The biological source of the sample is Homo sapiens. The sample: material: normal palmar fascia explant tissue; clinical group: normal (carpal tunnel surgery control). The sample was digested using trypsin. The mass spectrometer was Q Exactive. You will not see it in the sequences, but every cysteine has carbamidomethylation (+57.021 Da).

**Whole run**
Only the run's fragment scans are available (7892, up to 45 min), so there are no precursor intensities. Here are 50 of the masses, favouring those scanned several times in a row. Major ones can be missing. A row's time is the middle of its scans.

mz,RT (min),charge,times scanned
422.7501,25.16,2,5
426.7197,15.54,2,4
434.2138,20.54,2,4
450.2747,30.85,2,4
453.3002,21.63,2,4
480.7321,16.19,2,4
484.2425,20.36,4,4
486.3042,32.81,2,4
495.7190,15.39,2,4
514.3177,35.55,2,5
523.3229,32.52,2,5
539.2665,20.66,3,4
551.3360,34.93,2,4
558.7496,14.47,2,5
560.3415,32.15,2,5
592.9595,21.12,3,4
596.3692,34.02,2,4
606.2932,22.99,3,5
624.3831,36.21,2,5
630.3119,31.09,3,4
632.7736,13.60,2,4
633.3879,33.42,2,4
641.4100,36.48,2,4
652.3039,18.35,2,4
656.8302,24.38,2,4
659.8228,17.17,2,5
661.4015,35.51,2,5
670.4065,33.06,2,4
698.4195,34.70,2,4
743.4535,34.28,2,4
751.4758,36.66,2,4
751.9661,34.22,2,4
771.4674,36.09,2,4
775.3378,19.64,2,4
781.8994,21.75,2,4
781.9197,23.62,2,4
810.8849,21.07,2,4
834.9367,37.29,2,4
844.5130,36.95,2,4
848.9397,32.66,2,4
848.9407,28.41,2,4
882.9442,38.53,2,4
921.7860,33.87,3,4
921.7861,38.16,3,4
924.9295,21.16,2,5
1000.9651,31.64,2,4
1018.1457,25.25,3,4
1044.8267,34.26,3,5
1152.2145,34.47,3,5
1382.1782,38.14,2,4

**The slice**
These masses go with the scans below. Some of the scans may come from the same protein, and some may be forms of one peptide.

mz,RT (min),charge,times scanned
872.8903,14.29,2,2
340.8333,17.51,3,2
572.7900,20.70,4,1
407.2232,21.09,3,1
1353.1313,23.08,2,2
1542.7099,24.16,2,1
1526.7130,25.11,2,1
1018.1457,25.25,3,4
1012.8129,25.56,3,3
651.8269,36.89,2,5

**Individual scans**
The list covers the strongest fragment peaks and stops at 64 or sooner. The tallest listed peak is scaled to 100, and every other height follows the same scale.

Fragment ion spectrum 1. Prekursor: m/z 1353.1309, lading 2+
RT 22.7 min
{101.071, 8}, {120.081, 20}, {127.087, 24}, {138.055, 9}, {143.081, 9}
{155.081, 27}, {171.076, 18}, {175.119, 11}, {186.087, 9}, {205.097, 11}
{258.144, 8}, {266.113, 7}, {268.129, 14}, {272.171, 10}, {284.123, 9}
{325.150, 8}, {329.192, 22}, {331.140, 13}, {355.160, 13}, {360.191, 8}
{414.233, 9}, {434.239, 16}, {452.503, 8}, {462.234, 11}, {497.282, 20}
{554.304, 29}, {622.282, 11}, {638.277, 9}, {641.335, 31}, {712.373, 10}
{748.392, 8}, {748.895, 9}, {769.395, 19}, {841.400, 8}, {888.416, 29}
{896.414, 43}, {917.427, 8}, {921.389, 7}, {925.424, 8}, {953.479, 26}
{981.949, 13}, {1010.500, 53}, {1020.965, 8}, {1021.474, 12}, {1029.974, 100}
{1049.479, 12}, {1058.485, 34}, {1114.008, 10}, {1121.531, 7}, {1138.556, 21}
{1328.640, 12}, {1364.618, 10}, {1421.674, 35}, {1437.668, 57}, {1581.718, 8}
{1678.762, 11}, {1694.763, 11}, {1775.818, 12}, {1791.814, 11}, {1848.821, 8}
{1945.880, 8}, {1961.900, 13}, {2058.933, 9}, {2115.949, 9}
Assignment: GFSGLQGPP(ox)GPP(ox)GSP(ox)GEQGPSGASGPAGPR [moderate]
Ions assigned: imm(Q) = 101.071; imm(F) = 120.081; GP-28 internal = 127.087; P(ox)G-28 internal = 143.081; GP internal = 155.081; P(ox)G internal = 171.076; y1 = 175.119; QG internal = 186.087; b2 = 205.097; SGL internal = 258.144; GPP(ox) internal = 268.129; y2 = 272.171; GPP(ox)G internal = 325.150; y3 = 329.192; b4-18 = 331.140; PP(ox)GS internal = 355.160; a5 = 434.239; b5 = 462.234; y5 = 497.282; y6 = 554.304; y7 = 641.335; y8 = 712.373; y9 = 769.395; y20^2+ = 896.414; y11 = 953.479; y12 = 1010.500; y23-18^2+ = 1020.965; y23-18^2+ iso1 = 1021.474; y23^2+ = 1029.974; y24-18^2+ = 1049.479; y24^2+ = 1058.485; y25-17^2+ = 1114.008; y13-17 = 1121.531; y13 = 1138.556; b15-17 = 1364.618; y16 = 1437.668; y18 = 1581.718; y19 = 1694.763; y20 = 1791.814; y22 = 1961.900; y23 = 2058.933; y24 = 2115.949

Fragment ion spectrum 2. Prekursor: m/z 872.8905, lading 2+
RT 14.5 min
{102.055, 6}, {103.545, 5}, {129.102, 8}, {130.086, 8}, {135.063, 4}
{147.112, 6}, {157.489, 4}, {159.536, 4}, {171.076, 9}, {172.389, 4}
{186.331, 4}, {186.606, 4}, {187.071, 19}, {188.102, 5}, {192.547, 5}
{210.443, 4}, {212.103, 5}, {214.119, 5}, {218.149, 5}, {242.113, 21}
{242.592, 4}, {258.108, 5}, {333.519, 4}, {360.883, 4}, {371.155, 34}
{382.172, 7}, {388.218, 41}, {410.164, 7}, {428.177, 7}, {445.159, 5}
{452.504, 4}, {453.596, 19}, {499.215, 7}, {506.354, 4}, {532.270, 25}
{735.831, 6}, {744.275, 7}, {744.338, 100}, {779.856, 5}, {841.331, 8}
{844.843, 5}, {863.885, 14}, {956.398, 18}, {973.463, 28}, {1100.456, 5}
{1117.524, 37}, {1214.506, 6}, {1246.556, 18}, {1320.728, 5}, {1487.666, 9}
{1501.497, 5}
Assignment: EGAP(ox)GAEGSP(ox)GRDGSP(ox)GAK [moderate]
Ions assigned: a1 = 102.055; y1-18 = 129.102; y1-17 = 130.086; y1 = 147.112; P(ox)G internal = 171.076; b2 = 187.071; y2 = 218.149; GAP(ox) internal = 242.113; b3 = 258.108; b4 = 371.155; y4 = 388.218; b5-18 = 410.164; b5 = 428.177; b6 = 499.215; y6 = 532.270; y16-17^2+ = 735.831; y16^2+ = 744.338; y17^2+ = 779.856; prec-18^2+ = 863.885; y10 = 973.463; y12 = 1117.524; y13 = 1246.556; y16 = 1487.666

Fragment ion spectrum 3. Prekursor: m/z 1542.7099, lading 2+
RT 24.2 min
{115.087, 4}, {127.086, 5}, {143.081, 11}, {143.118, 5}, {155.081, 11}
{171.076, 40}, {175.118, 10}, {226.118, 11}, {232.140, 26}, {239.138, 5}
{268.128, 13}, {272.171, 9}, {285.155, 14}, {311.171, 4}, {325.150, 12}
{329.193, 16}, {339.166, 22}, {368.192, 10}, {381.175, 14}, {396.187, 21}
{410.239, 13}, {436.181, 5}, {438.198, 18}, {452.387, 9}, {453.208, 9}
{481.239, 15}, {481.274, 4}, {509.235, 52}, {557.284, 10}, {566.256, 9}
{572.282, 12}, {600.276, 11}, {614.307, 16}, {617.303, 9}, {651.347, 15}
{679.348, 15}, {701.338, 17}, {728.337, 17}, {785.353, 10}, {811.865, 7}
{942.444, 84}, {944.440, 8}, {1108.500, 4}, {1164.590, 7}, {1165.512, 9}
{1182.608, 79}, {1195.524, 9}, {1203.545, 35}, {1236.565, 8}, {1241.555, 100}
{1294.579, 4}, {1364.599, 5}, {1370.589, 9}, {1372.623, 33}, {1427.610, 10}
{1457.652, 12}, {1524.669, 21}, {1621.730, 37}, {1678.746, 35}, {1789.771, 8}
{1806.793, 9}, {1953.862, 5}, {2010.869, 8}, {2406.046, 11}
Assignment: GLP(ox)GPP(ox)GAP(ox)GPQGFQGPPGEP(ox)GEP(ox)GASGPMGPR [moderate]; alternatively GLP(ox)GP(ox)PGAP(ox)GPQGFQGPPGEP(ox)GEP(ox)GASGPMGPR [very weak]
Same sequence; the site is what is uncertain.
Ions assigned (top candidate): GP-28 internal = 127.086; P(ox)G-28 internal = 143.081; a2 = 143.118; GP internal = 155.081; P(ox)G internal = 171.076; y1 = 175.118; PQ internal = 226.118; P(ox)GP internal = 268.128; y2 = 272.171; GPP(ox)G internal = 325.150; y3 = 329.193; PP(ox)GA internal = 339.166; P(ox)GPP(ox) internal = 381.175; P(ox)GPQ internal = 396.187; P(ox)GPP(ox)G internal = 438.198; P(ox)GPQG internal = 453.208; P(ox)GPP(ox)GA internal = 509.235; y5 = 557.284; P(ox)GPQGF internal = 600.276; y6 = 614.307; a8 = 651.347; b8 = 679.348; y7 = 701.338; y10 = 942.444; y25^2+ = 1203.545; y13 = 1241.555; y14 = 1370.589; y29^2+ = 1372.623; y15 = 1427.610; y31^2+ = 1457.652; y16 = 1524.669; y17 = 1621.730; y18 = 1678.746; y19-17 = 1789.771; y19 = 1806.793; y20 = 1953.862; y21 = 2010.869; y25 = 2406.046

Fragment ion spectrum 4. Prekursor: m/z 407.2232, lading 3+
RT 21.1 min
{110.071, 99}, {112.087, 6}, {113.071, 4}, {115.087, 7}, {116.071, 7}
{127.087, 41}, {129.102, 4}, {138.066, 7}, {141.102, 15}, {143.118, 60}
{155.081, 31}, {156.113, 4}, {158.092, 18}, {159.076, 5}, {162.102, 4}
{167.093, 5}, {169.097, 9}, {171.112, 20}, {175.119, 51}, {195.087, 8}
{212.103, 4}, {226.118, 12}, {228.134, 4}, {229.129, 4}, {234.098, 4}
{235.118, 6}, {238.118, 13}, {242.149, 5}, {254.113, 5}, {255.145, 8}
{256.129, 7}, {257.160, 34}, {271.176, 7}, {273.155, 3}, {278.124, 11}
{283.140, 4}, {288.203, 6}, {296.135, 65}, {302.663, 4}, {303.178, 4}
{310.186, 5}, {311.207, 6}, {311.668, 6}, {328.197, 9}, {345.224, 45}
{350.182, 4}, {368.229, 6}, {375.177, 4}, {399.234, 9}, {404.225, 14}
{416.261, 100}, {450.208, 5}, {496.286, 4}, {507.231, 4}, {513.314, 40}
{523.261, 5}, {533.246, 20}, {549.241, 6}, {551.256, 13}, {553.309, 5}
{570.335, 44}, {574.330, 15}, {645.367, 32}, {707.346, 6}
Assignment: TGHPGTVGPAGIR [very strong]
Ions assigned: imm(H) = 110.071; imm(R-17) = 112.087; PG-28 internal = 127.087; PA-28 internal = 141.102; GI-28 internal = 143.118; PG internal = 155.081; y1-17 = 158.092; b2 = 159.076; GH-28 internal = 167.093; PA internal = 169.097; GI internal = 171.112; y1 = 175.119; GH internal = 195.087; GPA internal = 226.118; HP internal = 235.118; PGT-18 internal = 238.118; AGI internal = 242.149; PGT internal = 256.129; y5^2+ = 257.160; y2-17 = 271.176; b3-18 = 278.124; GPAG internal = 283.140; y2 = 288.203; b3 = 296.135; y3-17 = 328.197; y3 = 345.224; b4-18 = 375.177; y4-17 = 399.234; y4 = 416.261; b5 = 450.208; y5-17 = 496.286; y5 = 513.314; a6 = 523.261; b6-18 = 533.246; b6 = 551.256; y6-17 = 553.309; y6 = 570.335; b8 = 707.346

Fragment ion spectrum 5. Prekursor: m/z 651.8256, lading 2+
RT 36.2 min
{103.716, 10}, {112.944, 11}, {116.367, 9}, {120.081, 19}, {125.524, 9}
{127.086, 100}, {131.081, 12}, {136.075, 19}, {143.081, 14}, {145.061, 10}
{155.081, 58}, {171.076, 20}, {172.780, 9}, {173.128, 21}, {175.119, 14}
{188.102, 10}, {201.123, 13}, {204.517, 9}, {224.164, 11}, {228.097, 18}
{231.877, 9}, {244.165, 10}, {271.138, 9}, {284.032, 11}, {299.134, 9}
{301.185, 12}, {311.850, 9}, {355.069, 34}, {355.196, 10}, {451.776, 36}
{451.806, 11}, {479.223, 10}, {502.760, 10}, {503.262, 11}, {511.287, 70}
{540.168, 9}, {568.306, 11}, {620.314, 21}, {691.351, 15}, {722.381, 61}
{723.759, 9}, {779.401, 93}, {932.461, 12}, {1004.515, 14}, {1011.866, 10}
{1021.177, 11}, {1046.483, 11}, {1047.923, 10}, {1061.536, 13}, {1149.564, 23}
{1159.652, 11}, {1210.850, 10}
Assignment: GPSGPQGPGGPP(ox)GPK [moderate]
Ions assigned: a2 = 127.086; P(ox)G-28 internal = 143.081; SG internal = 145.061; b2 = 155.081; P(ox)G internal = 171.076; y2 = 244.165; a4 = 271.138; b4 = 299.134; y3 = 301.185; PGGPP(ox)G internal = 479.223; y11^2+ = 502.760; y11^2+ iso1 = 503.262; y5 = 511.287; y6 = 568.306; y8 = 722.381; y9 = 779.401; y11 = 1004.515; y12 = 1061.536

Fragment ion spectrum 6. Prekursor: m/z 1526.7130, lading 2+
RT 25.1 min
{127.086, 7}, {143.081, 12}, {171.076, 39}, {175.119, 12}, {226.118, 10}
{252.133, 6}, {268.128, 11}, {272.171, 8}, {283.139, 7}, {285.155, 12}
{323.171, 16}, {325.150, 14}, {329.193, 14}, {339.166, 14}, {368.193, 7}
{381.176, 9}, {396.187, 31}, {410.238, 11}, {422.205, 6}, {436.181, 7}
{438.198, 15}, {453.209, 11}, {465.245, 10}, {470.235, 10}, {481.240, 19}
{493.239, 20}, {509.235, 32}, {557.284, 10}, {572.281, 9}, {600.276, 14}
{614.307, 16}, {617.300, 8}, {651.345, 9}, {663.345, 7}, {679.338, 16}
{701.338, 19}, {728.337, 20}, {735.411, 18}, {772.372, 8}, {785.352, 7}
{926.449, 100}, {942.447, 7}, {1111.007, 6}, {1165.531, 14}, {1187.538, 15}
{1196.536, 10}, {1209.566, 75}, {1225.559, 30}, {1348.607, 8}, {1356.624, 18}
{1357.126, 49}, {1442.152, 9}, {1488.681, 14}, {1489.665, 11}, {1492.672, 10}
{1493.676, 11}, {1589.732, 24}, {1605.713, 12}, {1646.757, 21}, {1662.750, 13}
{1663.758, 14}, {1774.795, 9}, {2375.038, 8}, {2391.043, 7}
Assignment: GLP(ox)GPP(ox)GAP(ox)GPQGFQGPPGEPGEPGASGPMGPR [very weak]
Ions assigned: y1 = 175.119; PGA internal = 226.118; GPP internal = 252.133; P(ox)GP internal = 268.128; y2 = 272.171; GPQ internal = 283.139; b4-18 = 323.171; GPP(ox)G internal = 325.150; y3 = 329.193; PP(ox)GA internal = 339.166; P(ox)GPP(ox) internal = 381.176; P(ox)GPQ internal = 396.187; P(ox)GPP(ox)G internal = 438.198; P(ox)GPQG internal = 453.209; P(ox)GPP(ox)GA internal = 509.235; y5 = 557.284; P(ox)GPQGF internal = 600.276; y6 = 614.307; a8 = 651.345; b8 = 679.338; y7 = 701.338; y8 = 772.372; y10 = 926.449; y25^2+ = 1187.538; y13 = 1209.566; y29^2+ = 1356.624; y29^2+ iso1 = 1357.126; y16 = 1492.672; y16 iso1 = 1493.676; y17 = 1589.732; y18 = 1646.757

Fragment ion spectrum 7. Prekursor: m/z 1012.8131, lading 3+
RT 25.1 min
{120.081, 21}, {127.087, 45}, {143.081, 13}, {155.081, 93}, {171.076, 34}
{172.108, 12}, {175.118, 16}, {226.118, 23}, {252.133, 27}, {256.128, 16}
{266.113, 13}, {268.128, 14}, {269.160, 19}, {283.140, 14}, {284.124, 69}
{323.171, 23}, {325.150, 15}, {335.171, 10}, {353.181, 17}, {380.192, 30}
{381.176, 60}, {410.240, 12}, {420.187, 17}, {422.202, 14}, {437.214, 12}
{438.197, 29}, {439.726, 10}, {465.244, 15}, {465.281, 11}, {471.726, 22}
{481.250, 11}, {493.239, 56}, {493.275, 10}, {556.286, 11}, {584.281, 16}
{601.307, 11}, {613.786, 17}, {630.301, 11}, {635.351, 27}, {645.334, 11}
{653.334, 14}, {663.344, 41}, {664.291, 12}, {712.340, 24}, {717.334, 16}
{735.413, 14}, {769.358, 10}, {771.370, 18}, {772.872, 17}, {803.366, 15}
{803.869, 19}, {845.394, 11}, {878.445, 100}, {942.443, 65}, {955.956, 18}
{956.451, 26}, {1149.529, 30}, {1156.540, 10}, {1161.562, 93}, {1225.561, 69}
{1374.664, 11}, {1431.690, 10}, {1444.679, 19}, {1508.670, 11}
Assignment: GLP(ox)GPPGAPGPQGFQGPPGEPGEPGASGPM(ox)GPR [very weak]; alternatively GLP(ox)GPPGAPGPQGFQGPPGEPGEPGASGP(ox)MGPR [very weak]; alternatively GLP(ox)GPPGAPGPQGFQGPPGEPGEPGASGPMGP(ox)R [very weak]
Same sequence; the site is what is uncertain.
Ions assigned (top candidate): imm(F) = 120.081; y1 = 175.118; PGA internal = 226.118; GPP internal = 252.133; PGE-18 internal = 266.113; P(ox)GP internal = 268.128; GPQ internal = 283.140; PGE internal = 284.124; b4-18 = 323.171; PGPQ internal = 380.192; PPGE internal = 381.176; P(ox)GPPG internal = 422.202; PGPQG internal = 437.214; PGEPG internal = 438.197; y10-64^2+ = 439.726; y10^2+ = 471.726; P(ox)GPPGA internal = 493.239; PGPQGF internal = 584.281; y6 = 630.301; a8 = 635.351; b8-18 = 645.334; y7-64 = 653.334; b8 = 663.344; y7 = 717.334; y17-64^2+ = 771.370; y17^2+ = 803.366; y17^2+ iso1 = 803.869; y9 = 845.394; y10-64 = 878.445; y10 = 942.443; y13-64 = 1161.562; y13 = 1225.561; b15 = 1374.664; b16 = 1431.690; y16-64 = 1444.679; y16 = 1508.670

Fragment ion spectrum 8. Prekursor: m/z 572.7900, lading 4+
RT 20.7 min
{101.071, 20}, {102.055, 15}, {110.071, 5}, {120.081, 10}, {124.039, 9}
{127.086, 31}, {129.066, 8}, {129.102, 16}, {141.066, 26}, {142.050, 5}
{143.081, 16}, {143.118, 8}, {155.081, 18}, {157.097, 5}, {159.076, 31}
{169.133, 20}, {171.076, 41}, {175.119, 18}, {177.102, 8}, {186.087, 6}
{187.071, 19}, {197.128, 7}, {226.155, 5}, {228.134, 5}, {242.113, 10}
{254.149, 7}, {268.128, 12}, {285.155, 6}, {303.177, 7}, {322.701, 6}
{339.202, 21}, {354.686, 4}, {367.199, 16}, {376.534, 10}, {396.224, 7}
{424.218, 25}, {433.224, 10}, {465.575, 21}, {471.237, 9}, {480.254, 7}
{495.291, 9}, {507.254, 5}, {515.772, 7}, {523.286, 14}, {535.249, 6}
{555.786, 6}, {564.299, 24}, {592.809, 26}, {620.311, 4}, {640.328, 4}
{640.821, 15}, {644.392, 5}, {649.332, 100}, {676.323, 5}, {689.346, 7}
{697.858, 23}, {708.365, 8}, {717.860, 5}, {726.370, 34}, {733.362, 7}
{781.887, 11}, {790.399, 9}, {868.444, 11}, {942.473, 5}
Assignment: GEP(ox)GPVGVQGPP(ox)GPAGEEGKRGAR [moderate]
Ions assigned: imm(Q) = 101.071; imm(E) = 102.055; GP-28 internal = 127.086; AG internal = 129.066; VG-28 internal = 129.102; P(ox)G-28 internal = 143.081; GP internal = 155.081; VG internal = 157.097; a2 = 159.076; PV-28 internal = 169.133; P(ox)G internal = 171.076; y1 = 175.119; QG internal = 186.087; b2 = 187.071; PV internal = 197.128; VQ internal = 228.134; GPV internal = 254.149; P(ox)GP internal = 268.128; GVQ internal = 285.155; y3 = 303.177; y6^2+ = 322.701; P(ox)GPV internal = 367.199; y11^3+ = 376.534; P(ox)GPVG internal = 424.218; y13^3+ = 433.224; y14^3+ = 465.575; y9^2+ = 480.254; y10-17^2+ = 507.254; y10^2+ = 515.772; P(ox)GPVGV internal = 523.286; b6-18 = 535.249; y11-17^2+ = 555.786; y11^2+ = 564.299; y12^2+ = 592.809; y13-18^2+ = 640.328; y13-17^2+ = 640.821; y6 = 644.392; y13^2+ = 649.332; y14-17^2+ = 689.346; y14^2+ = 697.858; y15-17^2+ = 717.860; y15^2+ = 726.370; y16-17^2+ = 781.887; y16^2+ = 790.399; y18^2+ = 868.444; y9-17 = 942.473

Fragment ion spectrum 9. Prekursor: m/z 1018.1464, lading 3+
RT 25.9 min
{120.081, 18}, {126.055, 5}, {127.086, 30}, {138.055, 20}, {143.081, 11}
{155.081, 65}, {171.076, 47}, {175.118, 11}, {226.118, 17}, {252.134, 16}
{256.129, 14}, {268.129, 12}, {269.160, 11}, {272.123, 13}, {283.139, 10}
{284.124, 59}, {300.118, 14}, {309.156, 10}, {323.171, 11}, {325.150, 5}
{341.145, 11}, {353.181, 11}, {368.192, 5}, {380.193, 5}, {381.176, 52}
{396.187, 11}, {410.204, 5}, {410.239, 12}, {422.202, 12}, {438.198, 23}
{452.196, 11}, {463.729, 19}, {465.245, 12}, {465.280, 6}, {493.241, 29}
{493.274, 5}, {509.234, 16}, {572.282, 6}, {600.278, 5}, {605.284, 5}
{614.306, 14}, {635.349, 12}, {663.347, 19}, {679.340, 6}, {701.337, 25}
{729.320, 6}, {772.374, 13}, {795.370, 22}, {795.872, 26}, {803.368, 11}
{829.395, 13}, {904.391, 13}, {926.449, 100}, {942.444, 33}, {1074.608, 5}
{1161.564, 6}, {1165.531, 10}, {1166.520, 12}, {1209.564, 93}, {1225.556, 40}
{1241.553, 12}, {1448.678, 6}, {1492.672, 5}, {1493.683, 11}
Assignment: GLP(ox)GPP(ox)GAP(ox)GPQGFQGPPGEPGEPGASGPMGPR [very weak]
Ions assigned: imm(F) = 120.081; y1 = 175.118; PGA internal = 226.118; GPP internal = 252.134; P(ox)GP internal = 268.129; GPQ internal = 283.139; PGE internal = 284.124; GPPG internal = 309.156; b4-18 = 323.171; GPP(ox)G internal = 325.150; GEPG internal = 341.145; QGPP internal = 380.193; P(ox)GPP(ox) internal = 381.176; P(ox)GPQ internal = 396.187; P(ox)GPP(ox)G internal = 438.198; y10^2+ = 463.729; P(ox)GPP(ox)GA internal = 509.234; P(ox)GPQGF internal = 600.278; y13^2+ = 605.284; y6 = 614.306; b8 = 679.340; y7 = 701.337; y8 = 772.374; y17^2+ = 795.370; y17^2+ iso1 = 795.872; y9 = 829.395; y10 = 926.449; y13 = 1209.564; y16 = 1492.672

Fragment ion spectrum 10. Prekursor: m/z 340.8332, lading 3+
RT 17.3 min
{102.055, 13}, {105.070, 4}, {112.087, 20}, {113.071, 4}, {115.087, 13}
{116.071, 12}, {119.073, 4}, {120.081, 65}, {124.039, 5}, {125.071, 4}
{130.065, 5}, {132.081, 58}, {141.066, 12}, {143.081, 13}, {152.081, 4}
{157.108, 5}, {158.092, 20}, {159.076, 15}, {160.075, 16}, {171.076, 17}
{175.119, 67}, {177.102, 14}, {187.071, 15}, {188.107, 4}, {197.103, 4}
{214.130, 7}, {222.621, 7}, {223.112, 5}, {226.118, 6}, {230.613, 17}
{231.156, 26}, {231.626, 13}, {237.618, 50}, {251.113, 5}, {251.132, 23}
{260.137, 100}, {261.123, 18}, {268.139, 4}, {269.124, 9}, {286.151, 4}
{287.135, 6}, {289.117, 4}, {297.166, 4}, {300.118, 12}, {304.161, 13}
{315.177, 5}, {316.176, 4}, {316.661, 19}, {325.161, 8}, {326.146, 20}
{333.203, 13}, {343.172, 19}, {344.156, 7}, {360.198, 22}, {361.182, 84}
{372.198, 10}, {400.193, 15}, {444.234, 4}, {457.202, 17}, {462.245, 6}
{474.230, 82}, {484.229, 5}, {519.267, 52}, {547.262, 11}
Assignment: GERGFP(ox)GER [strong]
Ions assigned: imm(E) = 102.055; imm(R-17) = 112.087; imm(F) = 120.081; P(ox)G-28 internal = 143.081; y1-18 = 157.108; y1-17 = 158.092; a2 = 159.076; P(ox)G internal = 171.076; y1 = 175.119; b2 = 187.071; RG internal = 214.130; y4^2+ = 237.618; FP(ox) internal = 261.123; y2-18 = 286.151; y2-17 = 287.135; P(ox)GE internal = 300.118; y2 = 304.161; a3 = 315.177; b3-18 = 325.161; b3-17 = 326.146; b3 = 343.172; y3-17 = 344.156; y3 = 361.182; a4 = 372.198; b4 = 400.193; y4-17 = 457.202; y4 = 474.230; a5 = 519.267; b5 = 547.262

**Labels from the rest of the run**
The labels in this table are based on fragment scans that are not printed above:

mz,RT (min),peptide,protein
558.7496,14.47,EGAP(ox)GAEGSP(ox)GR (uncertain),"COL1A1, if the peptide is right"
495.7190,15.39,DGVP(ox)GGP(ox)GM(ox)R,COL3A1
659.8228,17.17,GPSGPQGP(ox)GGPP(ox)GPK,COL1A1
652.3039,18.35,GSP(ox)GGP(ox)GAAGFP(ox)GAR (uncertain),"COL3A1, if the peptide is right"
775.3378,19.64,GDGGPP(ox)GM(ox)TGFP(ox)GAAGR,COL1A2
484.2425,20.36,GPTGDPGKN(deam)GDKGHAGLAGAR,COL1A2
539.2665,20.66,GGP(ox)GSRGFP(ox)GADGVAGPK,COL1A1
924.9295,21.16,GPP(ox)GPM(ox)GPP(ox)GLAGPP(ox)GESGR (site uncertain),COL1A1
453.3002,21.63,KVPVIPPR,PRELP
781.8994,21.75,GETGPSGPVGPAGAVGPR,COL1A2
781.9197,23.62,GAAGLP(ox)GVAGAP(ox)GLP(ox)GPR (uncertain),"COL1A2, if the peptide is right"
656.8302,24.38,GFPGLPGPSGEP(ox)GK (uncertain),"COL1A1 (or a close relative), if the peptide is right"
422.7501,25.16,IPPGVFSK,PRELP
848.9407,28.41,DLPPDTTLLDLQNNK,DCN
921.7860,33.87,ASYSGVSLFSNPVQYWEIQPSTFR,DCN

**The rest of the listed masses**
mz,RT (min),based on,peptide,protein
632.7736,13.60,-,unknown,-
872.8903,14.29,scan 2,EGAP(ox)GAEGSP(ox)GRDGSP(ox)GAK (uncertain),"COL1A1, if the peptide is right"
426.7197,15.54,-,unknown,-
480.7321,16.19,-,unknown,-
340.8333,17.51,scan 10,GERGFP(ox)GER,COL1A1 (or a close relative)
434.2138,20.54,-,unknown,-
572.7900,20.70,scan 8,GEP(ox)GPVGVQGPP(ox)GPAGEEGKRGAR (uncertain),"COL1A1, if the peptide is right"
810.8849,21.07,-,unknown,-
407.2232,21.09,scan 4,TGHPGTVGPAGIR,COL1A2
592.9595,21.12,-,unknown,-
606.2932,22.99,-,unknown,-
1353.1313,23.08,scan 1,GFSGLQGPP(ox)GPP(ox)GSP(ox)GEQGPSGASGPAGPR (uncertain),"COL1A1, if the peptide is right"
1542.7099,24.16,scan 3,GLP(ox)GPP(ox)GAP(ox)GPQGFQGPPGEP(ox)GEP(ox)GASGPMGPR (uncertain),"COL1A1, if the peptide is right"
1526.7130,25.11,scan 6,GLP(ox)GPP(ox)GAP(ox)GPQGFQGPPGEPGEPGASGPMGPR (only a guess),"COL1A1, if the peptide is right"
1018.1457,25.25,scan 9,GLP(ox)GPP(ox)GAP(ox)GPQGFQGPPGEPGEPGASGPMGPR (only a guess),"COL1A1, if the peptide is right"
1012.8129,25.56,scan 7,GLP(ox)GPPGAPGPQGFQGPPGEPGEPGASGPM(ox)GPR (only a guess),"COL1A1, if the peptide is right"
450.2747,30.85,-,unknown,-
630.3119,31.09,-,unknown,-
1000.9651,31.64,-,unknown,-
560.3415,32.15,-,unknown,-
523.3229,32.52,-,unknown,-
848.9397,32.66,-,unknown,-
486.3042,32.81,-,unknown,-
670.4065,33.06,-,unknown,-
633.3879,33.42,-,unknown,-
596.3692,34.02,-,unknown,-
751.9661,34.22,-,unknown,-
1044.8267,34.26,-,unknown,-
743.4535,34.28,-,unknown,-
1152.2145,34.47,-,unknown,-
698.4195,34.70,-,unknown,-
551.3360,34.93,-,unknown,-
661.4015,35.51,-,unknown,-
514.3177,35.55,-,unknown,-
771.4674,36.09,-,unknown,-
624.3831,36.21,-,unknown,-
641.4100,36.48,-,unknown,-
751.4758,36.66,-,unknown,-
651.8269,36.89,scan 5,GPSGPQGPGGPP(ox)GPK (uncertain),"COL1A1, if the peptide is right"
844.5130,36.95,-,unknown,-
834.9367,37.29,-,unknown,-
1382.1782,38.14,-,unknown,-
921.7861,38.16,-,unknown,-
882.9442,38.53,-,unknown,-